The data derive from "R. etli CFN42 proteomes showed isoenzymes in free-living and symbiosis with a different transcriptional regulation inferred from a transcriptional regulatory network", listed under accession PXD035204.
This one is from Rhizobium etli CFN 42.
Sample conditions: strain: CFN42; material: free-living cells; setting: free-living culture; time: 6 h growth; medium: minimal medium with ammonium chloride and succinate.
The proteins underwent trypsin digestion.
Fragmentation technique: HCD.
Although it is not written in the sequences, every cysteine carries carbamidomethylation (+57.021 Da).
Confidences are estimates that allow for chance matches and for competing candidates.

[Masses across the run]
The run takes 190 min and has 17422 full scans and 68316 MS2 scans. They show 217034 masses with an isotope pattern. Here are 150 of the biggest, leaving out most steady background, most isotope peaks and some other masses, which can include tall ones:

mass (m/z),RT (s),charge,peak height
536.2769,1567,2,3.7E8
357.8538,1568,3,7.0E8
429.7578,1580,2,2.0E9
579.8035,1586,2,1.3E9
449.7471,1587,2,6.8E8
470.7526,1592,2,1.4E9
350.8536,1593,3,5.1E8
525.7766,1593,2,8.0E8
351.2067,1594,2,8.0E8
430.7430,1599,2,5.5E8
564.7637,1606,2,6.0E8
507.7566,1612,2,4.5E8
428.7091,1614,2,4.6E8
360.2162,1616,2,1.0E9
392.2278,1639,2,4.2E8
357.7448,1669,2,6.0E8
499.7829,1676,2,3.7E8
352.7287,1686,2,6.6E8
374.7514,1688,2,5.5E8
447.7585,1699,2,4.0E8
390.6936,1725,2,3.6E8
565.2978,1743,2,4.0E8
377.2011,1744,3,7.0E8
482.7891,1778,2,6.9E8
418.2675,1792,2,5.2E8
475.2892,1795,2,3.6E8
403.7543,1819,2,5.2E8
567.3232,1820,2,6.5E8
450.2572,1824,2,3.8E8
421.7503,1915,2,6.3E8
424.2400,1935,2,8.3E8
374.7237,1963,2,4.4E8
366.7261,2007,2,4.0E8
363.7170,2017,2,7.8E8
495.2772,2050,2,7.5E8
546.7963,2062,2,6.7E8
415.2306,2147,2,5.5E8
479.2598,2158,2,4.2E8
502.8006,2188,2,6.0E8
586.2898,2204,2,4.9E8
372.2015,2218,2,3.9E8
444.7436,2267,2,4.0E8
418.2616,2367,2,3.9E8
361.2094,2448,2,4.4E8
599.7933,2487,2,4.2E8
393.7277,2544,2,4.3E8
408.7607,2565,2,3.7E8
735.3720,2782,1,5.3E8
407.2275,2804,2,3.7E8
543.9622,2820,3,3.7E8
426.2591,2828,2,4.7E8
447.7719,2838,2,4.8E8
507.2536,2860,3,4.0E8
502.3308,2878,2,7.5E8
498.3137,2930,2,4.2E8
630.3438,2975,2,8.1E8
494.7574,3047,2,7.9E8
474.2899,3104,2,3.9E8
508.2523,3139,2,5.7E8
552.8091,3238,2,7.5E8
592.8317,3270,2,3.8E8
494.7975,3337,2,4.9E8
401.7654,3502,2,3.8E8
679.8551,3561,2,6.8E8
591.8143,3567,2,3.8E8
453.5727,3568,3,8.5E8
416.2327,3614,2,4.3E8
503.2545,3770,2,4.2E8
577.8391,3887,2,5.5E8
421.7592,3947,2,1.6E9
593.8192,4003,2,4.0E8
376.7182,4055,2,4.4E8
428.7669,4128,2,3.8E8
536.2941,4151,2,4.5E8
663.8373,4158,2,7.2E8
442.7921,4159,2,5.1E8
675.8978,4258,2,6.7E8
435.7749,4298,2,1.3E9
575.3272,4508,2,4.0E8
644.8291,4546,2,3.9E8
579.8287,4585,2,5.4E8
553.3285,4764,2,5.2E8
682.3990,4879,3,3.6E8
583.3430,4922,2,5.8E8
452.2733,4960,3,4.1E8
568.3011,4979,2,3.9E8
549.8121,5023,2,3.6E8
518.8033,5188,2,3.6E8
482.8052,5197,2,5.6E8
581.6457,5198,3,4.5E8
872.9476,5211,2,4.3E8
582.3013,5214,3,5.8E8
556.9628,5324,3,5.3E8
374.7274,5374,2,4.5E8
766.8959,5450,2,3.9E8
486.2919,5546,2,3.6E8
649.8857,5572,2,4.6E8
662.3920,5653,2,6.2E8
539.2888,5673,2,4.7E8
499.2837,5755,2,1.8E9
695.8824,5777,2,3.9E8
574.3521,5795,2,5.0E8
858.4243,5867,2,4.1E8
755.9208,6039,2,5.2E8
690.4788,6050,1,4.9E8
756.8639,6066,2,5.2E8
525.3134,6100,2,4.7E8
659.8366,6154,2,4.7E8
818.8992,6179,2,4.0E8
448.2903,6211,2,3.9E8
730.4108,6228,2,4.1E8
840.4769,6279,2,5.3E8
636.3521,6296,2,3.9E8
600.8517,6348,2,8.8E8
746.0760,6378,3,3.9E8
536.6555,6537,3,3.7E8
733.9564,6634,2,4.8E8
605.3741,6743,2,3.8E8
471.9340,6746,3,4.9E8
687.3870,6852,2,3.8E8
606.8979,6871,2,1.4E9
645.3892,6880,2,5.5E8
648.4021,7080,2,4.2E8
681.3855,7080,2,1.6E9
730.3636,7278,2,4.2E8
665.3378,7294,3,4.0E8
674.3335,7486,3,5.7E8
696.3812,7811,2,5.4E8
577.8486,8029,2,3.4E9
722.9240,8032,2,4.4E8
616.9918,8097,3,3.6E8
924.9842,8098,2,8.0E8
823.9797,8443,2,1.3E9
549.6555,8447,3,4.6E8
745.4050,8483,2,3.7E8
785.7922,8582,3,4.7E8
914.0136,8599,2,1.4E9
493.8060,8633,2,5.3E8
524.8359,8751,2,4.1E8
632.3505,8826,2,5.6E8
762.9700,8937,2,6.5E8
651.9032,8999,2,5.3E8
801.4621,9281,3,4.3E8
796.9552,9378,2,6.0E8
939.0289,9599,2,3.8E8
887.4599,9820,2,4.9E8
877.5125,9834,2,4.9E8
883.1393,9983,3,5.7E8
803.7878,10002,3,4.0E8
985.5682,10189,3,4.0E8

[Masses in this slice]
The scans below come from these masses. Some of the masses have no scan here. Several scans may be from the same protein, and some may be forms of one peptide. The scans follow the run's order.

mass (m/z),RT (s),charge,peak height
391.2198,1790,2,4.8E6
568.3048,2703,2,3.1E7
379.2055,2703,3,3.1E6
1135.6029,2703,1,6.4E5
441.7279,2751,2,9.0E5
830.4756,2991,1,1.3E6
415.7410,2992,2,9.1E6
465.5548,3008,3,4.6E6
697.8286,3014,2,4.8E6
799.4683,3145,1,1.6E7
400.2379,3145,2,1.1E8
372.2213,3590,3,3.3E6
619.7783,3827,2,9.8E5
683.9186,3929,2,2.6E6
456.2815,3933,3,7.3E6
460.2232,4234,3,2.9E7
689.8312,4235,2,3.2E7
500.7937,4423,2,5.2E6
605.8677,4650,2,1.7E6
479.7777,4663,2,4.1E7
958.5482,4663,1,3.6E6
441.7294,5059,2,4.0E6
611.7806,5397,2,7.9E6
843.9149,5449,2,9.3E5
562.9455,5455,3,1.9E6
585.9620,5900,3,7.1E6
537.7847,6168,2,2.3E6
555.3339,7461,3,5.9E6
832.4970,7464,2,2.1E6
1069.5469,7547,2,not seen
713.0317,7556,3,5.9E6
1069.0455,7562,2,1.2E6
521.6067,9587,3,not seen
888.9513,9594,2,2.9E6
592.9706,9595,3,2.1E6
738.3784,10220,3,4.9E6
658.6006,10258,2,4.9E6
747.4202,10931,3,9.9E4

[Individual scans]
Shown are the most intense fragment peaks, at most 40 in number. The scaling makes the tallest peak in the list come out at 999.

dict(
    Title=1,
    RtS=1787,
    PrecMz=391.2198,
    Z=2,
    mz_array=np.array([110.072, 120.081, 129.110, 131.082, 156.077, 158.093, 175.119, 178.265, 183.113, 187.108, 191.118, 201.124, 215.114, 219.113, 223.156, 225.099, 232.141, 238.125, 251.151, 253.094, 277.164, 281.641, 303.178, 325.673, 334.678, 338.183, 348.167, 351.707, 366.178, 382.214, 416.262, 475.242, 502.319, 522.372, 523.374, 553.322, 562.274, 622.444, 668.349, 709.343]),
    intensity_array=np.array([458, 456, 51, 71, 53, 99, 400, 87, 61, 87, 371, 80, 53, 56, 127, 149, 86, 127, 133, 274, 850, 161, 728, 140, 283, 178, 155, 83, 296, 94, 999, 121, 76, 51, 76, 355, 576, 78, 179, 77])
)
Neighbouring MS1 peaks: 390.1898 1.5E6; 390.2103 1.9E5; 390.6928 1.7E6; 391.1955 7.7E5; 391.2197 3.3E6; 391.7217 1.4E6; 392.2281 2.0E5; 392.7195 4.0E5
Shortlist:
1) LDHLAGR, confident
Protein: L-aspartate oxidase (nadB, Q2JZX2)
Peaks accounted for:
- y(1)+, 175.119
- y(2)+, 232.141
- y(3)+, 303.178
- y(4)+, 416.262
- y(5)+, 553.322
- y(5)++, 277.164
- y(6)+, 668.349
- y(6)++, 334.678
- b(3)+, 366.178
- y(1)-NH3+, 158.093
- y(2)-NH3+, 215.114
- y(6)-H2O++, 325.673
- b(3)-H2O+, 348.167
- a(2)+, 201.124
- a(3)+, 338.183
- prec-H2O++, 382.214
- int(HL-CO), 223.156
- int(DH-CO), 225.099
- int(HL), 251.151
- int(DH), 253.094
- immonium H, 110.072

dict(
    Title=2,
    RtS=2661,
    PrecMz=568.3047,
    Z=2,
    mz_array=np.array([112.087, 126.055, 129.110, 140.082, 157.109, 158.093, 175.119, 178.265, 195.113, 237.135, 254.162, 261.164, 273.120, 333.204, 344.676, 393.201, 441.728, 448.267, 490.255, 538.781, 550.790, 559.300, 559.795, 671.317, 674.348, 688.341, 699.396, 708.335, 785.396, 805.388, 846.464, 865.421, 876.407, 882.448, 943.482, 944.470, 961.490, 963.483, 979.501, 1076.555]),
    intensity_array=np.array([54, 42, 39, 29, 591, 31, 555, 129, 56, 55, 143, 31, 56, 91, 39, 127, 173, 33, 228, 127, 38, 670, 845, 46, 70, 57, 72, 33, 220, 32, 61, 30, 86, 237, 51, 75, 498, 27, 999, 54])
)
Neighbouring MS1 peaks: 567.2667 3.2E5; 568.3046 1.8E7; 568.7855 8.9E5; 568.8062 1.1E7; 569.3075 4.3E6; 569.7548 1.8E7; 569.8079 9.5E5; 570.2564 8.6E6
Shortlist:
1) RPPPPPGFDR, confident
Protein: Antifreeze protein (NXC12_CH03046, A0AAN1EKN5)
Peaks accounted for:
- y(1)+, 175.119
- y(6)+, 688.341
- y(6)++, 344.676
- y(7)+, 785.396
- y(7)++, 393.201
- y(8)+, 882.448
- y(8)++, 441.728
- y(9)+, 979.501
- y(9)++, 490.255
- b(2)+, 254.162
- b(4)+, 448.267
- b(7)+, 699.396
- b(8)+, 846.464
- b(9)+, 961.490
- y(1)-H2O+, 157.109
- y(1)-NH3+, 158.093
- y(2)-NH3+, 273.120
- y(6)-NH3+, 671.317
- y(8)-NH3+, 865.421
- b(2)-NH3+, 237.135
- b(3)-H2O+, 333.204
- b(9)-H2O+, 943.482
- b(9)-NH3+, 944.470
- prec-H2O++, 559.300
- prec-NH3++, 559.795
- int(PP), 195.113
- immonium R-NH3, 112.087

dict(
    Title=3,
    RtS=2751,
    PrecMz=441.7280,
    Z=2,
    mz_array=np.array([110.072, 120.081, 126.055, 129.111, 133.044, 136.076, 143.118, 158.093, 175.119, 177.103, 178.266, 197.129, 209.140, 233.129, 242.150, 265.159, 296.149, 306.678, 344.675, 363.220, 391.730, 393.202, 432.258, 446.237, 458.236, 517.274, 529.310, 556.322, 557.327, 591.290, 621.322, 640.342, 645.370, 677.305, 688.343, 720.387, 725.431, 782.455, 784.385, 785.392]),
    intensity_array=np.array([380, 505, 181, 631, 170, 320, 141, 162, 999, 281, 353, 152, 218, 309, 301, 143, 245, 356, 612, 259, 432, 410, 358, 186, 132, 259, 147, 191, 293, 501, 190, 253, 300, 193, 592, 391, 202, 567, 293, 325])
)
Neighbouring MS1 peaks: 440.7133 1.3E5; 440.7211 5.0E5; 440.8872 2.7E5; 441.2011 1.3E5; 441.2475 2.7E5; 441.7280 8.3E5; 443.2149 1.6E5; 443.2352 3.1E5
Compared with scan 2, this peptide measures about 253.15 Da lighter. Recurring here: that scan's y(1)+, y(6)+, y(6)++, y(7)+ and y(7)++. Shifted by that mass: that scan's b(7)+ to 446.237 (b(5)+ here).
Shortlist:
1) PPPPGFDR, confident
Protein: Antifreeze protein (NXC12_CH03046, A0AAN1EKN5)
Peaks accounted for:
- y(1)+, 175.119
- y(5)+, 591.290
- y(5)++, 296.149
- y(6)+, 688.343
- y(6)++, 344.675
- y(7)+, 785.392
- y(7)++, 393.202
- b(5)+, 446.237
- y(1)-NH3+, 158.093
- b(2)-H2O+, 177.103
- immonium F, 120.081

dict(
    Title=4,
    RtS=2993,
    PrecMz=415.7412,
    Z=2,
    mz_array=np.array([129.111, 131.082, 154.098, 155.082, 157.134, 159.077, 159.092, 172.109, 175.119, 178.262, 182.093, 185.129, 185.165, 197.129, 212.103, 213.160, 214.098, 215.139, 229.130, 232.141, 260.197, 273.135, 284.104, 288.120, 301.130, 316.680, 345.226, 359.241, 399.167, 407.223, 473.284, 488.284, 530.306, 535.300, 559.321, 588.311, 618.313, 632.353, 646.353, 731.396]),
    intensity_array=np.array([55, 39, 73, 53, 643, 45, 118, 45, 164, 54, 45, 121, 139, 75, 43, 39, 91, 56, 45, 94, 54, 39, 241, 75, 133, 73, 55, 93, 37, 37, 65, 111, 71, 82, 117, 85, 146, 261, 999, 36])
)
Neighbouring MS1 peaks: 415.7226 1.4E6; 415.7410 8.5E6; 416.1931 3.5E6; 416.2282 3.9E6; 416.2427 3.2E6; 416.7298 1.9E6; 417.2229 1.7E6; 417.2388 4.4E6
Shortlist:
1) AISAEIAR, fairly confident
Protein: L-aspartate oxidase (nadB, Q2JZX2)
Peaks accounted for:
- y(1)+, 175.119
- y(3)+, 359.241
- y(4)+, 488.284
- y(5)+, 559.321
- y(6)+, 646.353
- b(2)+, 185.129
- y(2)-NH3+, 229.130
- a(2)+, 157.134
- int(SA-CO), 131.082
- int(SA), 159.077
- int(SAE), 288.120

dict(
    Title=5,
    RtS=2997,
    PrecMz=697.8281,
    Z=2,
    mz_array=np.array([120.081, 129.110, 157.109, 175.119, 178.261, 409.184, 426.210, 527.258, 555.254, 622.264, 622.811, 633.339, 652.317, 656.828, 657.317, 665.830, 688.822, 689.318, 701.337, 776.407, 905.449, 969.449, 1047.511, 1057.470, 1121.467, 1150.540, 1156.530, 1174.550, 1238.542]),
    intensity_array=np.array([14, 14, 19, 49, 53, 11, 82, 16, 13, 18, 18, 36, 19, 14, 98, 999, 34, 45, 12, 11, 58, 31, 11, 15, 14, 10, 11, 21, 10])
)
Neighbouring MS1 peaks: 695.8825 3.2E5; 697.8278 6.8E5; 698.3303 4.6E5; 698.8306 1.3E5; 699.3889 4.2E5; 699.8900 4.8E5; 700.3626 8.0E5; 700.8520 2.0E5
Shortlist:
1) RGPDEM(ox)SFANVR, fairly confident
Protein: Antifreeze protein (NXC12_CH03046, A0AAN1EKN5)
Peaks accounted for:
- y(1)+, 175.119
- y(8)+, 969.449
- y(11)+, 1238.542
- b(4)+, 426.210
- b(5)+, 555.254
- b(10)+, 1121.467
- y(1)-H2O+, 157.109
- y(7)-CH4SO+, 776.407
- y(8)-CH4SO+, 905.449
- y(11)-CH4SO+, 1174.550
- b(4)-NH3+, 409.184
- b(10)-CH4SO+, 1057.470
- a(5)+, 527.258
- prec-CH4SO++, 665.830
- prec-H2O++, 688.822
- prec-NH3++, 689.318
- immonium F, 120.081

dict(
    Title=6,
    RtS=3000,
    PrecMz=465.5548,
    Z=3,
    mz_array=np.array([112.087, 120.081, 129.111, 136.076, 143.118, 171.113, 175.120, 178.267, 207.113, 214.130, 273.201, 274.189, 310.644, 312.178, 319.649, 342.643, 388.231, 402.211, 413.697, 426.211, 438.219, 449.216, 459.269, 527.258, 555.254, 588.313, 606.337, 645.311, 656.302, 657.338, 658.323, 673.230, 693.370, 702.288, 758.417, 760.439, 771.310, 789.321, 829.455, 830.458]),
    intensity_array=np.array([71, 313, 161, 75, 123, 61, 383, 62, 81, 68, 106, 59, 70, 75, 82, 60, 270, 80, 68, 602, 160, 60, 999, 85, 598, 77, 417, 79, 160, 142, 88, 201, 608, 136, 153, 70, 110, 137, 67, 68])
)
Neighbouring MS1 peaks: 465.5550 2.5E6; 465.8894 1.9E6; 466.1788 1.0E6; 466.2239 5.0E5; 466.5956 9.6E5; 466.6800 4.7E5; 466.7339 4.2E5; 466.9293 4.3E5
The same neutral mass as scan 5, in a different charge state and at about the same time. Shared peaks include scan 5's b(4)+, b(5)+ and y(1)+.
Shortlist:
1) RGPDEM(ox)SFANVR, confident
Protein: Antifreeze protein (NXC12_CH03046, A0AAN1EKN5)
Peaks accounted for:
- y(1)+, 175.120
- y(2)+, 274.189
- y(3)+, 388.231
- y(4)+, 459.269
- y(5)+, 606.337
- y(6)+, 693.370
- b(2)+, 214.130
- b(4)+, 426.211
- b(5)+, 555.254
- b(6)+, 702.288
- b(7)+, 789.321
- b(6)-H2O++, 342.643
- b(7)-H2O+, 771.310
- a(5)+, 527.258
- immonium R-NH3, 112.087
- immonium F, 120.081

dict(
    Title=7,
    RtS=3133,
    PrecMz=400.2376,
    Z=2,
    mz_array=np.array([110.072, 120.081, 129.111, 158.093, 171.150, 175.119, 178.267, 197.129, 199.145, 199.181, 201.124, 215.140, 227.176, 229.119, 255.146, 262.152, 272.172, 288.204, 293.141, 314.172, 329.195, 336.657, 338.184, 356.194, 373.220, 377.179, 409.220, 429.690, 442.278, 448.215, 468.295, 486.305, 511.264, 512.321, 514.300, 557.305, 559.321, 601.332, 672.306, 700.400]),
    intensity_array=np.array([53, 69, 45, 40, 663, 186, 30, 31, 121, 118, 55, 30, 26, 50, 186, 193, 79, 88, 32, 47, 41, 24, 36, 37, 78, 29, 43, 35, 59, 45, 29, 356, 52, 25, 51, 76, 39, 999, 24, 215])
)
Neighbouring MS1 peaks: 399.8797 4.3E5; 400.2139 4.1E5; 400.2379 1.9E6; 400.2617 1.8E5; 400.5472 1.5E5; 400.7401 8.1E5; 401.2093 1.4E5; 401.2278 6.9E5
Shortlist:
1) VVDITPR, confident
Protein: Antifreeze protein (NXC12_CH03046, A0AAN1EKN5)
Peaks accounted for:
- y(1)+, 175.119
- y(2)+, 272.172
- y(3)+, 373.220
- y(4)+, 486.305
- y(5)+, 601.332
- y(6)+, 700.400
- b(2)+, 199.145
- b(3)+, 314.172
- y(1)-NH3+, 158.093
- y(2)-NH3+, 255.146
- y(3)-NH3+, 356.194
- y(4)-H2O+, 468.295
- a(2)+, 171.150
- int(IT-H2O), 197.129
- int(DI-CO), 201.124
- int(IT), 215.140
- int(DI), 229.119

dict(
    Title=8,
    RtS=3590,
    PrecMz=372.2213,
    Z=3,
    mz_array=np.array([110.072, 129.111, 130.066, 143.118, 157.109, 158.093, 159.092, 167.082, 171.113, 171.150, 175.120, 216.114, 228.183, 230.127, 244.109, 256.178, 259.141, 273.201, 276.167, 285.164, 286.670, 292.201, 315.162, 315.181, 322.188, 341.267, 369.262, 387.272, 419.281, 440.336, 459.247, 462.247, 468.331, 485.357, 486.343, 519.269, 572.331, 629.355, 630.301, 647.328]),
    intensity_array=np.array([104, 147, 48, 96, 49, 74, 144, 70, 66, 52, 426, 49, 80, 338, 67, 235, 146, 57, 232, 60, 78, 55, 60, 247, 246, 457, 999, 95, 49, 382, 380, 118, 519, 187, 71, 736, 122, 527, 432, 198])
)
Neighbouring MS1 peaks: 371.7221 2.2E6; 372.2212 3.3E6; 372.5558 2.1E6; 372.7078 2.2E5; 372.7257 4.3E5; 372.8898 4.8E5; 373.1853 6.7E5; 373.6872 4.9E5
Shortlist:
1) RVIVQGWTR, confident
Protein: Antifreeze protein (NXC12_CH03046, A0AAN1EKN5)
Peaks accounted for:
- y(1)+, 175.120
- y(2)+, 276.167
- y(3)+, 462.247
- y(4)+, 519.269
- y(5)+, 647.328
- b(2)+, 256.178
- b(3)+, 369.262
- b(4)+, 468.331
- y(1)-H2O+, 157.109
- y(1)-NH3+, 158.093
- y(2)-NH3+, 259.141
- y(5)-NH3+, 630.301
- y(5)-H2O++, 315.162
- a(2)+, 228.183
- a(3)+, 341.267
- a(4)+, 440.336
- int(GW-CO), 216.114
- int(GW), 244.109
- immonium W, 159.092

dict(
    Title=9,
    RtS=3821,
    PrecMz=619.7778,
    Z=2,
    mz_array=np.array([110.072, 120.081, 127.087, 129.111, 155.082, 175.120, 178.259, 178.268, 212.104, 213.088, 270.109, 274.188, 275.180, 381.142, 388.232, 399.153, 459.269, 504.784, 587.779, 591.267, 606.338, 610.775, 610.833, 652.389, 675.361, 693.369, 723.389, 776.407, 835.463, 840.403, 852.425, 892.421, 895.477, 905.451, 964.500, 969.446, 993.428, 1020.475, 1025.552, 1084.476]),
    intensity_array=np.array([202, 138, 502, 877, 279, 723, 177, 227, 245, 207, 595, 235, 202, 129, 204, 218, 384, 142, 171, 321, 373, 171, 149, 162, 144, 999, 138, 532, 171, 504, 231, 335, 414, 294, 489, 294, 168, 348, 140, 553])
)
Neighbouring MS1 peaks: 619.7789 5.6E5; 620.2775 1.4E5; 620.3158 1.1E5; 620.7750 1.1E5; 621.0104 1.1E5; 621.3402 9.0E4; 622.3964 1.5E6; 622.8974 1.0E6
Relative to scan 5, the neutral mass is about 156.10 Da lighter. The peaks in common include that scan's y(1)+ and y(8)+. Moved by the same mass: scan 5's b(4)+ to 270.109 (b(3)+ here), b(5)+ to 399.153 (b(4)+ here).
Shortlist:
1) GPDEM(ox)SFANVR, confident
Protein: Antifreeze protein (NXC12_CH03046, A0AAN1EKN5)
Peaks accounted for:
- y(1)+, 175.120
- y(2)+, 274.188
- y(3)+, 388.232
- y(4)+, 459.269
- y(5)+, 606.338
- y(6)+, 693.369
- y(7)+, 840.403
- y(8)+, 969.446
- y(9)+, 1084.476
- y(10)++, 591.267
- b(2)+, 155.082
- b(3)+, 270.109
- b(4)+, 399.153
- y(6)-H2O+, 675.361
- y(7)-CH4SO+, 776.407
- y(8)-CH4SO+, 905.451
- y(9)-CH4SO+, 1020.475
- b(4)-H2O+, 381.142
- a(2)+, 127.087
- prec-CH4SO++, 587.779
- prec-H2O++, 610.775
- int(PD), 213.088
- immonium F, 120.081

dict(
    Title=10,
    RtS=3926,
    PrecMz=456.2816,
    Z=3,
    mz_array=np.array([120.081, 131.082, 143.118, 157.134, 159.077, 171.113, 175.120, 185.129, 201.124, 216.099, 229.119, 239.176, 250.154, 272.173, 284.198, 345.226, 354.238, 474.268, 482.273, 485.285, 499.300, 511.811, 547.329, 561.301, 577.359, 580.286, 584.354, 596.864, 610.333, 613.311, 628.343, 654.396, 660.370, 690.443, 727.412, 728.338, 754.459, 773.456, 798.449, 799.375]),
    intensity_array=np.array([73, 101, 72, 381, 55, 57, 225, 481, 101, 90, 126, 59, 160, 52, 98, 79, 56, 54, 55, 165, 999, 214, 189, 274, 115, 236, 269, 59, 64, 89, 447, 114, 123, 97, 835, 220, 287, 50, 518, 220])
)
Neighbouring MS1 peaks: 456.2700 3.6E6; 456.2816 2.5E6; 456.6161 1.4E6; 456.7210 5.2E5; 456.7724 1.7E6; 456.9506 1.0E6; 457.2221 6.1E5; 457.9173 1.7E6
Shortlist:
1) RRPLALVSEAVR, confident
Protein: L-aspartate oxidase (nadB, Q2JZX2)
Peaks accounted for:
- y(1)+, 175.120
- y(3)+, 345.226
- y(4)+, 474.268
- y(5)+, 561.301
- y(6)+, 660.370
- y(7)+, 773.456
- b(6)++, 354.238
- b(9)++, 511.811
- b(10)++, 547.329
- b(11)++, 596.864
- b(5)-NH3+, 577.359
- b(6)-NH3+, 690.443
Probable co-eluting peptide: IAVEPLNR, 2+, precursor 456.27. Ions: b(2)+ 185.129, b(3)+ 284.198, y(4)+ 499.300, y(5)+ 628.343, y(6)+ 727.412, y(7)+ 798.449

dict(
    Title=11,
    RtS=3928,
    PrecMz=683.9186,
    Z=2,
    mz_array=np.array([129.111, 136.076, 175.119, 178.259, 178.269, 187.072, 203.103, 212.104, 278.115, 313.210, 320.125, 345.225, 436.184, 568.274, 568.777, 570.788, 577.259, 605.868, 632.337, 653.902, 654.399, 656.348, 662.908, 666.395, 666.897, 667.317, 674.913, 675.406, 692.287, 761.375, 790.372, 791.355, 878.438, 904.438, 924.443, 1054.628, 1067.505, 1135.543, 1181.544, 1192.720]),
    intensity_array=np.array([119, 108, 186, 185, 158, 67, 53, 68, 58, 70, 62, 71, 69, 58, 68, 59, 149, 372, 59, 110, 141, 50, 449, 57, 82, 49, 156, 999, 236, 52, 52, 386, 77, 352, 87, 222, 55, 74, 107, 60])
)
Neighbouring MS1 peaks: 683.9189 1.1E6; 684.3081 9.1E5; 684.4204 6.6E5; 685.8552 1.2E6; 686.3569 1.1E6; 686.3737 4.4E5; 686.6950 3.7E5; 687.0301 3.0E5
Shortlist:
1) RRPLALVSEAVR, fairly confident
Protein: L-aspartate oxidase (nadB, Q2JZX2)
Peaks accounted for:
- y(1)+, 175.119
- y(3)+, 345.225
- y(10)+, 1054.628
- y(11)++, 605.868
- b(2)+, 313.210
- b(11)+, 1192.720
- prec-H2O++, 674.913
- prec-NH3++, 675.406

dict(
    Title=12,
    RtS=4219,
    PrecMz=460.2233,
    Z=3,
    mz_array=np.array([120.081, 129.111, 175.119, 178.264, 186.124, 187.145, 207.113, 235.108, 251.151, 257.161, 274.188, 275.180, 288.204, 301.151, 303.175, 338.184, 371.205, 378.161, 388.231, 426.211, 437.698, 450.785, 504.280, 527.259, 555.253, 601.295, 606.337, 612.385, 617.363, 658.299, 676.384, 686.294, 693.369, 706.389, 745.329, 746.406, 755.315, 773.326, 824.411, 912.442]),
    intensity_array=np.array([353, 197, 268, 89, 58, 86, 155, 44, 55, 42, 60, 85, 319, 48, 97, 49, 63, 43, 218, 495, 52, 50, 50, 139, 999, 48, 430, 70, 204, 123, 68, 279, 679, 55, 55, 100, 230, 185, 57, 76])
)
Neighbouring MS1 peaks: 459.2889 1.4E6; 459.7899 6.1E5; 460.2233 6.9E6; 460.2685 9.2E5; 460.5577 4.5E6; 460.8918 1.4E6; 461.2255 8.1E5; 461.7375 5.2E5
Relative to scan 5, this peptide measures about 15.99 Da lighter. Shared peaks include that scan's b(4)+, b(5)+ and y(1)+.
Shortlist:
1) RGPDEMSFANVR, confident
Protein: Antifreeze protein (NXC12_CH03046, A0AAN1EKN5)
Peaks accounted for:
- y(1)+, 175.119
- y(2)+, 274.188
- y(3)+, 388.231
- y(5)+, 606.337
- y(6)+, 693.369
- y(7)+, 824.411
- b(4)+, 426.211
- b(5)+, 555.253
- b(6)+, 686.294
- b(7)+, 773.326
- y(2)-NH3+, 257.161
- y(3)-NH3+, 371.205
- y(6)-H2O++, 338.184
- b(7)-H2O+, 755.315
- b(7)-H2O++, 378.161
- a(5)+, 527.259
- a(6)+, 658.299
- a(7)+, 745.329
- int(SF-CO), 207.113
- int(SF), 235.108
- immonium F, 120.081

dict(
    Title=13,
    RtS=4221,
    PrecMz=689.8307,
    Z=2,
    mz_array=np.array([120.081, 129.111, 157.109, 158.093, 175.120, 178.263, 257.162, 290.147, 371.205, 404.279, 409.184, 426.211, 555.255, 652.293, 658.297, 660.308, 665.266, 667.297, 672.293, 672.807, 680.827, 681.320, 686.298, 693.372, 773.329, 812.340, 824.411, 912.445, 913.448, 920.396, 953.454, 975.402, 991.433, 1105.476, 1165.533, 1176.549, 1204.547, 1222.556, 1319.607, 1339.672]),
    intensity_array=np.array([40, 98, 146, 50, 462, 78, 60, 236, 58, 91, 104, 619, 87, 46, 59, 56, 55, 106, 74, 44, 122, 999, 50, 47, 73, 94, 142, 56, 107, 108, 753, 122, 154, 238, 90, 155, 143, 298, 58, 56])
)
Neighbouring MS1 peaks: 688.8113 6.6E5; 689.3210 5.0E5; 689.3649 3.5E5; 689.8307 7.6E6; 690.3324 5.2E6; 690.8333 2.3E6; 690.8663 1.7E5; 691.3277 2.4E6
Same neutral mass as scan 12, at another charge and at about the same time. The peaks in common include that scan's b(4)+, b(5)+, b(6)+, b(7)+, y(1)+, y(6)+ and y(7)+.
Shortlist:
1) RGPDEMSFANVR, confident
Protein: Antifreeze protein (NXC12_CH03046, A0AAN1EKN5)
Peaks accounted for:
- y(1)+, 175.120
- y(6)+, 693.372
- y(7)+, 824.411
- y(8)+, 953.454
- y(10)+, 1165.533
- y(11)+, 1222.556
- b(4)+, 426.211
- b(5)+, 555.255
- b(6)+, 686.298
- b(7)+, 773.329
- b(8)+, 920.396
- b(9)+, 991.433
- b(10)+, 1105.476
- b(11)+, 1204.547
- y(1)-H2O+, 157.109
- y(1)-NH3+, 158.093
- y(2)-NH3+, 257.162
- y(3)-NH3+, 371.205
- b(4)-NH3+, 409.184
- a(6)+, 658.297
- a(11)+, 1176.549
- prec-H2O++, 680.827
- prec-NH3++, 681.320
- immonium F, 120.081

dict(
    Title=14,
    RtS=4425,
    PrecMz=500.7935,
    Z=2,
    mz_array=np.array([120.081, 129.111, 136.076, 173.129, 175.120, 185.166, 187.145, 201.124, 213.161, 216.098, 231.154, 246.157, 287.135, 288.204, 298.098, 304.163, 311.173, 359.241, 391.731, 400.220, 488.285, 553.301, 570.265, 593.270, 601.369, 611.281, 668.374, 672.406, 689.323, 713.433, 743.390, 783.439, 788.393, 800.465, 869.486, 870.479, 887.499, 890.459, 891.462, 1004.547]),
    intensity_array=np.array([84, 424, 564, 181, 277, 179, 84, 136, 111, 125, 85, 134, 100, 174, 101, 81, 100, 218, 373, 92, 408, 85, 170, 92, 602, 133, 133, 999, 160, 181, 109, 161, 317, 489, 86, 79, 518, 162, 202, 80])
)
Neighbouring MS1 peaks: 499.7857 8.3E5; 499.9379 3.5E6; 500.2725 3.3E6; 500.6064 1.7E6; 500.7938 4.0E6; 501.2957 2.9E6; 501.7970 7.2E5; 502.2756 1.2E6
Shortlist:
1) LSQALEIAR, confident
Protein: L-aspartate oxidase (nadB, Q2JZX2)
Peaks accounted for:
- y(1)+, 175.120
- y(2)+, 246.157
- y(3)+, 359.241
- y(4)+, 488.285
- y(5)+, 601.369
- y(6)+, 672.406
- y(7)+, 800.465
- y(8)+, 887.499
- b(2)+, 201.124
- b(4)+, 400.220
- y(7)-NH3+, 783.439
- y(7)-H2O++, 391.731
- y(8)-H2O+, 869.486
- y(8)-NH3+, 870.479
- b(3)-H2O+, 311.173
- a(2)+, 173.129
- int(SQ), 216.098
- int(SQA), 287.135

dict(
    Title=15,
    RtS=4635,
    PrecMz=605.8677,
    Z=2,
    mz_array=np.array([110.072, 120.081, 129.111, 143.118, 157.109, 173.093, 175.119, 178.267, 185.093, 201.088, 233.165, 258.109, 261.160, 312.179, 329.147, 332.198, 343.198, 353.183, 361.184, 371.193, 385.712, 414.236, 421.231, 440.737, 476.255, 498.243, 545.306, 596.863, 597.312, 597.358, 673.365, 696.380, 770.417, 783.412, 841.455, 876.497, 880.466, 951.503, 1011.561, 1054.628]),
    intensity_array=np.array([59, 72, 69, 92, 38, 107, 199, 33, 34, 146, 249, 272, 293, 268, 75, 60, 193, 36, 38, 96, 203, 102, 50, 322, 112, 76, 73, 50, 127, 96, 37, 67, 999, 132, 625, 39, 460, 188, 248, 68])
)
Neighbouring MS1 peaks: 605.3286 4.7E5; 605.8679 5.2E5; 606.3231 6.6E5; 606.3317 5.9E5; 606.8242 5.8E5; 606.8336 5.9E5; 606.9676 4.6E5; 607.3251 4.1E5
Shortlist:
1) RPLALVSEAVR, tentative
Protein: L-aspartate oxidase (nadB, Q2JZX2), if the peptide is right
Peaks accounted for:
- y(1)+, 175.119
- y(10)+, 1054.628
- y(1)-H2O+, 157.109
- y(8)-NH3++, 414.236
- prec-H2O++, 596.863
- prec-NH3++, 597.358
Probable co-eluting peptide: AEGIAPQALADR, 2+, precursor 606.32. Ions: b(2)+ 201.088, b(3)+ 258.109, y(3)+ 361.184, b(4)+ 371.193, y(5)+ 545.306, y(6)+ 673.365, y(7)+ 770.417, y(8)+ 841.455, y(10)+ 1011.561

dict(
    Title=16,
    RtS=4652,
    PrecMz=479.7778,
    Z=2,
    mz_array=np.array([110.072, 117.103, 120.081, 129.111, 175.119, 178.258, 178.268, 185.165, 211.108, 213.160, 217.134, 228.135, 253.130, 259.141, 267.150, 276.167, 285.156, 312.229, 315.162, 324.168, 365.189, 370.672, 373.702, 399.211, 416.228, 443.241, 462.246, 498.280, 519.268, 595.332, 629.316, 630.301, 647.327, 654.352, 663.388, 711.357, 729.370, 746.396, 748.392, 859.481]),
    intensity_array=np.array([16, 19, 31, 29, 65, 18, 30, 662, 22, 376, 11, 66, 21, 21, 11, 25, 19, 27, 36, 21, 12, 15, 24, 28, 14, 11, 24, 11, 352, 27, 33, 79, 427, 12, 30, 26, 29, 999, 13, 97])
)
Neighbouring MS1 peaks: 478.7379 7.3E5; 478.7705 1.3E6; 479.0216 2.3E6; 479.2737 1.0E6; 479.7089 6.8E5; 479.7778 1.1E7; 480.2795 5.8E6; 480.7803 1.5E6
Relative to scan 8, the neutral mass is about 156.10 Da lighter. Recurring here: that scan's y(1)+, y(2)+, y(3)+, y(4)+ and y(5)+. Shifted by that mass: that scan's b(3)+ to 213.160 (b(2)+ here), b(4)+ to 312.229 (b(3)+ here).
Shortlist:
1) VIVQGWTR, confident
Protein: Antifreeze protein (NXC12_CH03046, A0AAN1EKN5)
Peaks accounted for:
- y(1)+, 175.119
- y(2)+, 276.167
- y(3)+, 462.246
- y(4)+, 519.268
- y(5)+, 647.327
- y(5)++, 324.168
- y(6)+, 746.396
- y(6)++, 373.702
- y(7)+, 859.481
- b(2)+, 213.160
- b(3)+, 312.229
- y(2)-NH3+, 259.141
- y(5)-H2O+, 629.316
- y(5)-NH3+, 630.301
- y(5)-H2O++, 315.162
- y(6)-NH3+, 729.370
- y(6)-NH3++, 365.189
- a(2)+, 185.165
- int(VQ), 228.135
- int(VQG), 285.156

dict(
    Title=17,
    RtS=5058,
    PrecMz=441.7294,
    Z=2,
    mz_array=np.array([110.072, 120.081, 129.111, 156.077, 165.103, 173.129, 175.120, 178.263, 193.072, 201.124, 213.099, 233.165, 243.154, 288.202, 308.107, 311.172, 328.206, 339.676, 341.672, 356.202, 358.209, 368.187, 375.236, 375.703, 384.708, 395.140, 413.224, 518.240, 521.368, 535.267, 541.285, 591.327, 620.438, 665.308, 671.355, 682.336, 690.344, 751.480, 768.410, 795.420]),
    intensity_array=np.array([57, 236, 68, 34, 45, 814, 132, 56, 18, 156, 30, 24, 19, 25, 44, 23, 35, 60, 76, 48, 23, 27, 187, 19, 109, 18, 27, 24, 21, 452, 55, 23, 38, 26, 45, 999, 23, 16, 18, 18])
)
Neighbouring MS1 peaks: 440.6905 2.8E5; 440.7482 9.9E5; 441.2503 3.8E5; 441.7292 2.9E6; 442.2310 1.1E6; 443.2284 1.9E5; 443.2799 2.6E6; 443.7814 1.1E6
Shortlist:
1) SLFCSIR, confident
Protein: Hemerythrin-like domain-containing protein (RHE_PF00513, Q2JYD4)
Peaks accounted for:
- y(1)+, 175.120
- y(2)+, 288.202
- y(3)+, 375.236
- y(4)+, 535.267
- y(5)+, 682.336
- y(5)++, 341.672
- y(6)+, 795.420
- b(2)+, 201.124
- y(3)-NH3+, 358.209
- y(4)-NH3+, 518.240
- y(5)-NH3+, 665.308
- a(2)+, 173.129
- int(FC), 308.107
- int(FCS), 395.140
- immonium F, 120.081

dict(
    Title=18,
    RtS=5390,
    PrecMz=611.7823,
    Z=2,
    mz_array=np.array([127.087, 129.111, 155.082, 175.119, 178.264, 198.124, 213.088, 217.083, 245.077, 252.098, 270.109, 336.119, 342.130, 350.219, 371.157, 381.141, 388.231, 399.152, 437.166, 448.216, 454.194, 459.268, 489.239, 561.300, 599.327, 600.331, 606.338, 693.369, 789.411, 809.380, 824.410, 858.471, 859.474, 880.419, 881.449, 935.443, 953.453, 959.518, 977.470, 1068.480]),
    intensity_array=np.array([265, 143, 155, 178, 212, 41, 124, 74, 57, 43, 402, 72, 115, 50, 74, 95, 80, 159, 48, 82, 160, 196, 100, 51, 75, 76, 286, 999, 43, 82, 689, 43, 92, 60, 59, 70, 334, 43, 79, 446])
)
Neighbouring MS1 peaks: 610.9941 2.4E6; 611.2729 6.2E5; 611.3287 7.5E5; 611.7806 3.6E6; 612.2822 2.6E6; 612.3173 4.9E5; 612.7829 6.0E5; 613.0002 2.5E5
Relative to scan 9, this peptide measures about 15.99 Da lighter. The peaks in common include that scan's b(2)+, b(3)+, b(4)+, y(1)+, y(3)+, y(4)+, y(5)+ and y(6)+. Shifted by that mass: that scan's y(7)+ to 824.410, y(8)+ to 953.453, y(9)+ to 1068.480.
Shortlist:
1) GPDEMSFANVR, confident
Protein: Antifreeze protein (NXC12_CH03046, A0AAN1EKN5)
Peaks accounted for:
- y(1)+, 175.119
- y(3)+, 388.231
- y(4)+, 459.268
- y(5)+, 606.338
- y(6)+, 693.369
- y(7)+, 824.410
- y(8)+, 953.453
- y(9)+, 1068.480
- b(2)+, 155.082
- b(3)+, 270.109
- b(4)+, 399.152
- y(8)-H2O+, 935.443
- b(3)-H2O+, 252.098
- b(4)-H2O+, 381.141
- a(2)+, 127.087
- a(4)+, 371.157
- int(PD), 213.088
- int(DE-CO), 217.083
- int(DE), 245.077
- int(PDE), 342.130

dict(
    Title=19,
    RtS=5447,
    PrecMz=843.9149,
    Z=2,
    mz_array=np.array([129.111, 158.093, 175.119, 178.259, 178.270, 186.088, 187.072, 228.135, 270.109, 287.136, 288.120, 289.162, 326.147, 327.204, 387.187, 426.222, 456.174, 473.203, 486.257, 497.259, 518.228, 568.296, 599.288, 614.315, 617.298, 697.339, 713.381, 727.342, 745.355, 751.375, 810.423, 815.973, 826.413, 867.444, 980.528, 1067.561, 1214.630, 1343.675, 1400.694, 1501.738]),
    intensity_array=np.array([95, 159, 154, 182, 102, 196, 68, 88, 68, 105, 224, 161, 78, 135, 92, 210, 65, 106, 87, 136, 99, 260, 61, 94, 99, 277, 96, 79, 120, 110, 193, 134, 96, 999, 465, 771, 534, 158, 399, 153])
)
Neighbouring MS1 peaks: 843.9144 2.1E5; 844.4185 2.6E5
Shortlist:
1) NATGEFSLGLEAAHNR, confident
Protein: L-aspartate oxidase (nadB, Q2JZX2)
Peaks accounted for:
- y(1)+, 175.119
- y(2)+, 289.162
- y(3)+, 426.222
- y(4)+, 497.259
- y(5)+, 568.296
- y(6)+, 697.339
- y(7)+, 810.423
- y(8)+, 867.444
- y(9)+, 980.528
- y(10)+, 1067.561
- y(11)+, 1214.630
- y(12)+, 1343.675
- y(13)+, 1400.694
- y(14)+, 1501.738
- y(14)++, 751.375
- b(2)+, 186.088
- b(3)+, 287.136
- b(5)+, 473.203
- b(3)-NH3+, 270.109
- b(4)-H2O+, 326.147
- b(5)-NH3+, 456.174
- a(2)+, 158.093
- int(GE), 187.072
- int(TGE), 288.120

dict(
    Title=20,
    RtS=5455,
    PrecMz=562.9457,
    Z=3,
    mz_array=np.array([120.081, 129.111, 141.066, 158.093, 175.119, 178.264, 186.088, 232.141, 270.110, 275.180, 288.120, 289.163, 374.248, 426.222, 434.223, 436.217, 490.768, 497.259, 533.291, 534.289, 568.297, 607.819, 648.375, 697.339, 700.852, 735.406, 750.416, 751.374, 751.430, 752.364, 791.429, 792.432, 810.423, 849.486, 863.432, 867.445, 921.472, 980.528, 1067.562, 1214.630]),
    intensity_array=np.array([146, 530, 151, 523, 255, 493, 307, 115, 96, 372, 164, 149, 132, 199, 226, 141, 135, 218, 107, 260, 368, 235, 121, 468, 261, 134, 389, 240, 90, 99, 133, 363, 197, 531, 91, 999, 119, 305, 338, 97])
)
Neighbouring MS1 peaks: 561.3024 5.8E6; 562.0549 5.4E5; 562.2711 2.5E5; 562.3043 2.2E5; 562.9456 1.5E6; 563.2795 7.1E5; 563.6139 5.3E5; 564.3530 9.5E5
Same neutral mass as scan 19, in a different charge state and at about the same time. Recurring here: that scan's y(5)+, y(6)+, y(7)+, y(8)+, y(9)+, y(10)+, y(11)+ and y(14)++.
Shortlist:
1) NATGEFSLGLEAAHNR, confident
Protein: L-aspartate oxidase (nadB, Q2JZX2)
Peaks accounted for:
- y(1)+, 175.119
- y(2)+, 289.163
- y(3)+, 426.222
- y(4)+, 497.259
- y(5)+, 568.297
- y(6)+, 697.339
- y(7)+, 810.423
- y(8)+, 867.445
- y(8)++, 434.223
- y(9)+, 980.528
- y(9)++, 490.768
- y(10)+, 1067.562
- y(10)++, 534.289
- y(11)+, 1214.630
- y(11)++, 607.819
- y(13)++, 700.852
- y(14)++, 751.374
- b(2)+, 186.088
- b(3)-NH3+, 270.110
- a(2)+, 158.093
- int(TGE), 288.120
- immonium F, 120.081

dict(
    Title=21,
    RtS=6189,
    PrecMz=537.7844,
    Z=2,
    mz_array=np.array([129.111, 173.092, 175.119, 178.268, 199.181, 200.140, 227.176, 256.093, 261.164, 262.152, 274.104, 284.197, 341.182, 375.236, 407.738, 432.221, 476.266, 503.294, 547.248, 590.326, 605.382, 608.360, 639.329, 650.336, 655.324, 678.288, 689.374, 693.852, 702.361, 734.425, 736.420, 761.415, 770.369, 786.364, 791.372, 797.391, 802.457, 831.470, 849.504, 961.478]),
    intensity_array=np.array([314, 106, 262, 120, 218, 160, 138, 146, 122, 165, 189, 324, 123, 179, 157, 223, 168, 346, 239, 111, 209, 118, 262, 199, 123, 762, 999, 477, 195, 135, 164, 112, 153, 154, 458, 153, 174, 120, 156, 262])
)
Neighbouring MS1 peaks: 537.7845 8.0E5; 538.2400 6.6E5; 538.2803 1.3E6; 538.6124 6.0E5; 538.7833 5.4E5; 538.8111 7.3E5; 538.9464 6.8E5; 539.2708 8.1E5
Shortlist:
1) LGLIMDAGER, confident
Protein: Hemerythrin-like domain-containing protein (RHE_PF00513, Q2JYD4)
Peaks accounted for:
- y(1)+, 175.119
- y(4)+, 432.221
- y(5)+, 547.248
- y(6)+, 678.288
- y(7)+, 791.372
- y(9)+, 961.478
- b(3)+, 284.197
Probable co-eluting peptide: GDTLWQISR, 2+, precursor 538.28. Ions: y(2)+ 262.152, b(3)+ 274.104, y(3)+ 375.236, y(4)+ 503.294, y(5)+ 689.374, y(6)+ 802.457

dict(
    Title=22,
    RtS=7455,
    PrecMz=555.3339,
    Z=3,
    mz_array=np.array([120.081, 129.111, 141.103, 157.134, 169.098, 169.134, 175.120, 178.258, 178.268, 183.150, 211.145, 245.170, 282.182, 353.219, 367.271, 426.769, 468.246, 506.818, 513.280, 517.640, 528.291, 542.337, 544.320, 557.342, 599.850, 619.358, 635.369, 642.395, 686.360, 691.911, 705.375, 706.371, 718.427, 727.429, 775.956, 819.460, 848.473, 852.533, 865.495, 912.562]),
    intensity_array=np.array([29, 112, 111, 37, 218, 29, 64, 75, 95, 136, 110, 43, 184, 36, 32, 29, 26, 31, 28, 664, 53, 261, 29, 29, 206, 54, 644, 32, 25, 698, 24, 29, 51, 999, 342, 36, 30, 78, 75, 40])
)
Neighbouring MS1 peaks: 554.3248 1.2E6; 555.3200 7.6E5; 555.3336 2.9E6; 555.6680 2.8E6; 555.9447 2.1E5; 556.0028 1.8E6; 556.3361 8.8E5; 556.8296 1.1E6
Shortlist:
1) LPALADASLVRPVVSR, confident
Protein: L-aspartate oxidase (nadB, Q2JZX2)
Peaks accounted for:
- y(1)+, 175.120
- y(5)+, 557.342
- y(9)++, 506.818
- y(10)++, 542.337
- y(11)++, 599.850
- y(12)++, 635.369
- y(13)++, 691.911
- y(14)++, 727.429
- y(15)++, 775.956
- y(15)+++, 517.640
- b(2)+, 211.145
- b(3)+, 282.182
- y(14)-H2O++, 718.427
- a(2)+, 183.150
- int(PA-CO), 141.103
- int(PA), 169.098
- int(PALA), 353.219
- int(PALAD), 468.246

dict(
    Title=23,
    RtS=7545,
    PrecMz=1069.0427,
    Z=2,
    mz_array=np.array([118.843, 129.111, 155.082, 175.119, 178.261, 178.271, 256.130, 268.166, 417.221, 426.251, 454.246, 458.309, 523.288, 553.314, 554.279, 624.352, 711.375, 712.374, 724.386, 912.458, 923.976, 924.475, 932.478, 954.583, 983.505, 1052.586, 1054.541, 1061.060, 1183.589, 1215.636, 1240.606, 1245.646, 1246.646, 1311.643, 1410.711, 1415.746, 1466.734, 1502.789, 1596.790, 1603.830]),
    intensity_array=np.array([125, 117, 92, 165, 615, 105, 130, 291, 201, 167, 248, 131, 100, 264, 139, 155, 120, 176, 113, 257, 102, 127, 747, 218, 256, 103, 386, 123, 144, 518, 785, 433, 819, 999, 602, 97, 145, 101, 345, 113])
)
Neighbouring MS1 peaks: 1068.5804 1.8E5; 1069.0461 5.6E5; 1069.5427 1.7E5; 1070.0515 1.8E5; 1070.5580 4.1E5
Shortlist:
1) SSVPGLWVAGEAASTGLHGANR, confident
Protein: L-aspartate oxidase (nadB, Q2JZX2)
Peaks accounted for:
- y(1)+, 175.119
- y(4)+, 417.221
- y(5)+, 554.279
- y(7)+, 724.386
- y(9)+, 912.458
- y(10)+, 983.505
- y(11)+, 1054.541
- y(12)+, 1183.589
- y(13)+, 1240.606
- y(14)+, 1311.643
- y(15)+, 1410.711
- y(16)+, 1596.790
- y(19)++, 932.478
- b(3)-H2O+, 256.130
- b(6)-H2O+, 523.288
- int(PG), 155.082
- int(PGL), 268.166
- int(PGLW), 454.246
- int(PGLWV), 553.314
- int(PGLWVA), 624.352

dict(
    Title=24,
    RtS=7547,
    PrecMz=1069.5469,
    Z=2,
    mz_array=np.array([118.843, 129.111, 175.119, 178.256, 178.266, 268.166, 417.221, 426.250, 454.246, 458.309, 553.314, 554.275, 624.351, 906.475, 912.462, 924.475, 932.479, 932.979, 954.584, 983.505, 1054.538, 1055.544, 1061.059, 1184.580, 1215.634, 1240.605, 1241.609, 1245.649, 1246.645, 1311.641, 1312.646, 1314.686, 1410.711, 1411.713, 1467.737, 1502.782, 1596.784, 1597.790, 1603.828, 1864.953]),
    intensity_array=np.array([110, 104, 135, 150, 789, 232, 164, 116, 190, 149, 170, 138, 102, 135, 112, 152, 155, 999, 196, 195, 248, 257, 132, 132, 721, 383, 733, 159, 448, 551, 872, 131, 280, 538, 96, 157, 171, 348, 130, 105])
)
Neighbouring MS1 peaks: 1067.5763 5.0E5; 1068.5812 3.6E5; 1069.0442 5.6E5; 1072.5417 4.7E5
Shortlist:
1) SSVPGLWVAGEAASTGLHGANR selected as M+1, confident
Protein: L-aspartate oxidase (nadB, Q2JZX2)
Peaks accounted for:
- y(1)+, 175.119
- y(4)+, 417.221
- y(5)+, 554.275
- y(9)+, 912.462
- y(10)+, 983.505
- y(11)+, 1054.538
- y(13)+, 1240.605
- y(14)+, 1311.641
- y(15)+, 1410.711
- y(16)+, 1596.784
- y(19)++, 932.479
- b(14)+, 1312.646
- int(PGL), 268.166
- int(PGLW), 454.246
- int(PGLWV), 553.314
- int(PGLWVA), 624.351
- y(19)++ isotope, 932.979
- y(11)+ isotope, 1055.544
- y(13)+ isotope, 1241.609
- y(15)+ isotope, 1411.713
- y(16)+ isotope, 1597.790

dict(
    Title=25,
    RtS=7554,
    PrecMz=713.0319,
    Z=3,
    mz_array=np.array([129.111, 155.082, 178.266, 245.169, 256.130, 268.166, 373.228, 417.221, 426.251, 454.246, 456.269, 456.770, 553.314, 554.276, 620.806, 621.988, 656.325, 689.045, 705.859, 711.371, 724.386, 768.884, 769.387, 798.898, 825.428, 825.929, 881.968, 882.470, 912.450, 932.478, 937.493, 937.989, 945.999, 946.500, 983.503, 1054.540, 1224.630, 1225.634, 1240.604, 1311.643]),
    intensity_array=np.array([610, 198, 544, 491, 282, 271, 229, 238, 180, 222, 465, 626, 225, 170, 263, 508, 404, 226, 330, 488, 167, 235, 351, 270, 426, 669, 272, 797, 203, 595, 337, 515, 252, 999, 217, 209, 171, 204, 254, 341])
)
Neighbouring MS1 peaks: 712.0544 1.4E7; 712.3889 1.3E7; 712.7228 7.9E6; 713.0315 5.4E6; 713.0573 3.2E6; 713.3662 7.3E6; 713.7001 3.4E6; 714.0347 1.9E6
The same neutral mass as scan 23, in a different charge state and at about the same time. Recurring here: that scan's y(4)+, y(5)+, y(7)+, y(10)+, y(11)+, y(13)+, y(14)+ and y(19)++.
Shortlist:
1) SSVPGLWVAGEAASTGLHGANR, confident
Protein: L-aspartate oxidase (nadB, Q2JZX2)
Peaks accounted for:
- y(4)+, 417.221
- y(5)+, 554.276
- y(7)+, 724.386
- y(8)+, 825.428
- y(10)+, 983.503
- y(11)+, 1054.540
- y(13)+, 1240.604
- y(13)++, 620.806
- y(14)+, 1311.643
- y(14)++, 656.325
- y(15)++, 705.859
- y(16)++, 798.898
- y(19)++, 932.478
- y(19)+++, 621.988
- b(13)+, 1225.634
- b(3)-H2O+, 256.130
- int(PGL), 268.166
- int(PGLW), 454.246
- int(PGLWV), 553.314

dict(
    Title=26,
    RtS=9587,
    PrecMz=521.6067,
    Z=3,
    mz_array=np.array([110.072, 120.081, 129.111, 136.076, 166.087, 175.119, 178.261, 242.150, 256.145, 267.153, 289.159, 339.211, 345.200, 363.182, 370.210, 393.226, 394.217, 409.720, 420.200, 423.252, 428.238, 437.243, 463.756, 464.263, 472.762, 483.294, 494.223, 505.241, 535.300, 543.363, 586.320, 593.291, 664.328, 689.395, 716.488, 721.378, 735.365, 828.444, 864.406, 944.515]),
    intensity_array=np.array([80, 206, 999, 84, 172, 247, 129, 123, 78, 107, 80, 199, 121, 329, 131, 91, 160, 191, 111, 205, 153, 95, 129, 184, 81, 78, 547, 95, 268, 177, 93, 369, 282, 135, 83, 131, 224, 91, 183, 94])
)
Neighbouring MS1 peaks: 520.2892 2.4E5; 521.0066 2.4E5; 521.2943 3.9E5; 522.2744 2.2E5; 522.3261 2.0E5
Shortlist:
1) LASNSLLEAAVMGMR, confident
Protein: L-aspartate oxidase (nadB, Q2JZX2)
Peaks accounted for:
- y(1)+, 175.119
- y(3)+, 363.182
- y(4)+, 494.223
- y(5)+, 593.291
- y(6)+, 664.328
- y(7)+, 735.365
- y(8)+, 864.406
- b(6)+, 586.320
- b(8)+, 828.444
- int(AAV), 242.150

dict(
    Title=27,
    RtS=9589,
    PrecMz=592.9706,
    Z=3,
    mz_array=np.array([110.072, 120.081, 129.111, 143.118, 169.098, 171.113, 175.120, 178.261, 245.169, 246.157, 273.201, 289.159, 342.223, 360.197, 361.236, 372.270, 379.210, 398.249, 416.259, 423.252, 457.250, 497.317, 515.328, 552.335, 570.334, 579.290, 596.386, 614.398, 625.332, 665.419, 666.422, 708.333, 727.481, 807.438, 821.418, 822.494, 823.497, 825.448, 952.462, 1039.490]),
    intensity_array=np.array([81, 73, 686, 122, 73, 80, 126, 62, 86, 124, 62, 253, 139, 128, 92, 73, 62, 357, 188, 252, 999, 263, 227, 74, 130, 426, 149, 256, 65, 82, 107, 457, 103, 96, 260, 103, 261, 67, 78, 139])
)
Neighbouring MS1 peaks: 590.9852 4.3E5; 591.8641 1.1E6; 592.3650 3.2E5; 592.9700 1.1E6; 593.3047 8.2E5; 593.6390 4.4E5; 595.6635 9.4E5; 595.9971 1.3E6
Shortlist:
1) AVAQSPAISMLEGFEAR, confident
Protein: L-aspartate oxidase (nadB, Q2JZX2)
Peaks accounted for:
- y(1)+, 175.120
- y(2)+, 246.157
- y(5)+, 579.290
- y(6)+, 708.333
- y(7)+, 821.418
- y(8)+, 952.462
- y(9)+, 1039.490
- b(2)+, 171.113
- b(7)+, 625.332
- b(9)+, 825.448
- b(9)-H2O+, 807.438
- a(2)+, 143.118
- int(PA), 169.098
- immonium F, 120.081

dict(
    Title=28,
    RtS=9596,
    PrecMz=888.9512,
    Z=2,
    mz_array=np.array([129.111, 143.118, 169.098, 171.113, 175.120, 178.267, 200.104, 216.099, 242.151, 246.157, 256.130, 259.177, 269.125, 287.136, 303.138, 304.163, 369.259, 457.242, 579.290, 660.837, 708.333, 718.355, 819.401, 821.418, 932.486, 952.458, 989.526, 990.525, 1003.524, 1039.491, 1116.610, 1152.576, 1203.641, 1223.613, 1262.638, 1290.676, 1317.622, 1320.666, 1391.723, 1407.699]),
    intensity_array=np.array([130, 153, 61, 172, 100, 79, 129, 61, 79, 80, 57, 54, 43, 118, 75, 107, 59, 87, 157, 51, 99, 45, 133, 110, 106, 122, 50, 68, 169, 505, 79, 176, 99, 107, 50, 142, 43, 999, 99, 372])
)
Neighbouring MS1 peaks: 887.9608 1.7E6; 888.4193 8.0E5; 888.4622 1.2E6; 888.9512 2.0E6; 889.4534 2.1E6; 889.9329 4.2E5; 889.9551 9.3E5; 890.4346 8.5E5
Same neutral mass as scan 27, at another charge and at about the same time. Shared peaks include that scan's b(2)+, y(1)+, y(2)+, y(5)+, y(6)+, y(7)+, y(8)+ and y(9)+.
Shortlist:
1) AVAQSPAISMLEGFEAR, confident
Protein: L-aspartate oxidase (nadB, Q2JZX2)
Peaks accounted for:
- y(1)+, 175.120
- y(2)+, 246.157
- y(5)+, 579.290
- y(6)+, 708.333
- y(7)+, 821.418
- y(8)+, 952.458
- y(9)+, 1039.491
- y(10)+, 1152.576
- y(11)+, 1223.613
- y(12)+, 1320.666
- y(12)++, 660.837
- y(13)+, 1407.699
- b(2)+, 171.113
- b(3)+, 242.151
- b(5)+, 457.242
- a(2)+, 143.118
- int(PA), 169.098
- int(AQ), 200.104
- int(QS), 216.099
- int(SPA), 256.130
- int(AQS-H2O), 269.125
- int(AQS), 287.136

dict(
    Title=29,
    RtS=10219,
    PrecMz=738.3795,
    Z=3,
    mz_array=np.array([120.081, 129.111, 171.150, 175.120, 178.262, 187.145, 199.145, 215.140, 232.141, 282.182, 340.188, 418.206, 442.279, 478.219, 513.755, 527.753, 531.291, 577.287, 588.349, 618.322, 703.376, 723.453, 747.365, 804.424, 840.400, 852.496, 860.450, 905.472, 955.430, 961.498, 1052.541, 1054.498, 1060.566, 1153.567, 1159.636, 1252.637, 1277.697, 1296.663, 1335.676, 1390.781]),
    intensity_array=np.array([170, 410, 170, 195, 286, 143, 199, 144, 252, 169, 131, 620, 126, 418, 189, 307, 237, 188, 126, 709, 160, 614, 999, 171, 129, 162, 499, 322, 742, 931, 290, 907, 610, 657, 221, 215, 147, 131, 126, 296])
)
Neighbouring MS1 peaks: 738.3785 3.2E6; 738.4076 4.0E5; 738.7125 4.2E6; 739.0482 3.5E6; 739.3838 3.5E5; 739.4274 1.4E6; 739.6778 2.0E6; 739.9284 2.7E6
Shortlist:
1) LFDHGAAQDVVVTLESLGEGR, confident
Protein: Hemerythrin-like domain-containing protein (RHE_PF00513, Q2JYD4)
Peaks accounted for:
- y(1)+, 175.120
- y(2)+, 232.141
- y(4)+, 418.206
- y(5)+, 531.291
- y(6)+, 618.322
- y(7)+, 747.365
- y(8)+, 860.450
- y(9)+, 961.498
- y(10)+, 1060.566
- y(11)+, 1159.636
- b(8)+, 840.400
- b(9)+, 955.430
- b(9)++, 478.219
- b(10)+, 1054.498
- b(10)++, 527.753
- b(11)+, 1153.567
- b(11)++, 577.287
- b(12)+, 1252.637
- b(13)-H2O+, 1335.676
- int(VV-CO), 171.150
- int(TL-CO), 187.145
- int(VV), 199.145
- int(TL), 215.140
- immonium F, 120.081

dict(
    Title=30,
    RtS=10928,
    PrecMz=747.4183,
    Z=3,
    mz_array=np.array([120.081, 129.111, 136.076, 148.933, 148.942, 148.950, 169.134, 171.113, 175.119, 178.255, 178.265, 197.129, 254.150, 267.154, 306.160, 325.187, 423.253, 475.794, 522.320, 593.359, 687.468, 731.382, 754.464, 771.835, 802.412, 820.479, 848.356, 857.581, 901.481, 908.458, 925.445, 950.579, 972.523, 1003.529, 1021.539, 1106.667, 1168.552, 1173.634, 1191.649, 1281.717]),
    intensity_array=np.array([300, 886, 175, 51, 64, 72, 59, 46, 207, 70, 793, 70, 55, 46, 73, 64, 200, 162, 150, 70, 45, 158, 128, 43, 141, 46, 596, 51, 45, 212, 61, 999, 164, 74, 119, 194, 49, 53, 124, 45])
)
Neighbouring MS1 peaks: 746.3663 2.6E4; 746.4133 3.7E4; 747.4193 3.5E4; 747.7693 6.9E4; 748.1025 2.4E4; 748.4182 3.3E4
Shortlist: unidentified

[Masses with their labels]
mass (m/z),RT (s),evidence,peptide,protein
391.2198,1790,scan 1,LDHLAGR,nadB
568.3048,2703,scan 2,RPPPPPGFDR,Antifreeze protein (A0AAN1EKN5)
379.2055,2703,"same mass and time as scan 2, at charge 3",RPPPPPGFDR,Antifreeze protein (A0AAN1EKN5)
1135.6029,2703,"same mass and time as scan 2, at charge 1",RPPPPPGFDR,Antifreeze protein (A0AAN1EKN5)
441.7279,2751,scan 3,PPPPGFDR,Antifreeze protein (A0AAN1EKN5)
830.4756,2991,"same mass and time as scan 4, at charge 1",AISAEIAR,nadB
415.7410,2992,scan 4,AISAEIAR,nadB
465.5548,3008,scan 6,RGPDEM(ox)SFANVR,Antifreeze protein (A0AAN1EKN5)
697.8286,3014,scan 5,RGPDEM(ox)SFANVR,Antifreeze protein (A0AAN1EKN5)
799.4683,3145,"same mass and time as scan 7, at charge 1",VVDITPR,Antifreeze protein (A0AAN1EKN5)
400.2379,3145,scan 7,VVDITPR,Antifreeze protein (A0AAN1EKN5)
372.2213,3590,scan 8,RVIVQGWTR,Antifreeze protein (A0AAN1EKN5)
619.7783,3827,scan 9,GPDEM(ox)SFANVR,Antifreeze protein (A0AAN1EKN5)
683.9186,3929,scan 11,RRPLALVSEAVR,nadB
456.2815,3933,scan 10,RRPLALVSEAVR,nadB
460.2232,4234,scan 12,RGPDEMSFANVR,Antifreeze protein (A0AAN1EKN5)
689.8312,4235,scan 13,RGPDEMSFANVR,Antifreeze protein (A0AAN1EKN5)
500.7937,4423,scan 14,LSQALEIAR,nadB
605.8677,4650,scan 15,RPLALVSEAVR (uncertain),"nadB, if the peptide is right"
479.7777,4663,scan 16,VIVQGWTR,Antifreeze protein (A0AAN1EKN5)
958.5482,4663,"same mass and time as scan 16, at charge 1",VIVQGWTR,Antifreeze protein (A0AAN1EKN5)
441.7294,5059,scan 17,SLFCSIR,Hemerythrin-like domain-containing protein (Q2JYD4)
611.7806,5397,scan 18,GPDEMSFANVR,Antifreeze protein (A0AAN1EKN5)
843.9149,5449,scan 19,NATGEFSLGLEAAHNR,nadB
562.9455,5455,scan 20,NATGEFSLGLEAAHNR,nadB
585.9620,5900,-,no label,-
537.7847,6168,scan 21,LGLIMDAGER,Hemerythrin-like domain-containing protein (Q2JYD4)
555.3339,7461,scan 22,LPALADASLVRPVVSR,nadB
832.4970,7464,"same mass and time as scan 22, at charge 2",LPALADASLVRPVVSR,nadB
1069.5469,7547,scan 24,SSVPGLWVAGEAASTGLHGANR selected as M+1,nadB
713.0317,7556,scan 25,SSVPGLWVAGEAASTGLHGANR,nadB
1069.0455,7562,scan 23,SSVPGLWVAGEAASTGLHGANR,nadB
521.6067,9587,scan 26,LASNSLLEAAVMGMR,nadB
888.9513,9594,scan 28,AVAQSPAISMLEGFEAR,nadB
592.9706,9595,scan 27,AVAQSPAISMLEGFEAR,nadB
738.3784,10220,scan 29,LFDHGAAQDVVVTLESLGEGR,Hemerythrin-like domain-containing protein (Q2JYD4)
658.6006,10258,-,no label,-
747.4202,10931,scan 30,no label,-

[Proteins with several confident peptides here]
- Scans 1, 4, 10, 11, 14, 19, 20, 22, 23, 24, 25, 26, 27 and 28: 9 peptides of L-aspartate oxidase (nadB, Q2JZX2). These scans cover residues 5-11, 108-123, 145-161, 241-252, 284-291, 351-387, 408-423 and 494-502 of its 513 residues. Scan 15 may belong here too.
- Scans 2, 3, 5, 6, 7, 8, 9, 12, 13, 16 and 18: 7 peptides of Antifreeze protein (NXC12_CH03046, A0AAN1EKN5). These scans cover residues 47-56 and 81-108 of its 115 residues.
- Scans 17, 21 and 29: 3 peptides of Hemerythrin-like domain-containing protein (RHE_PF00513, Q2JYD4). These scans cover residues 96-105, 117-137 and 151-157 of its 190 residues.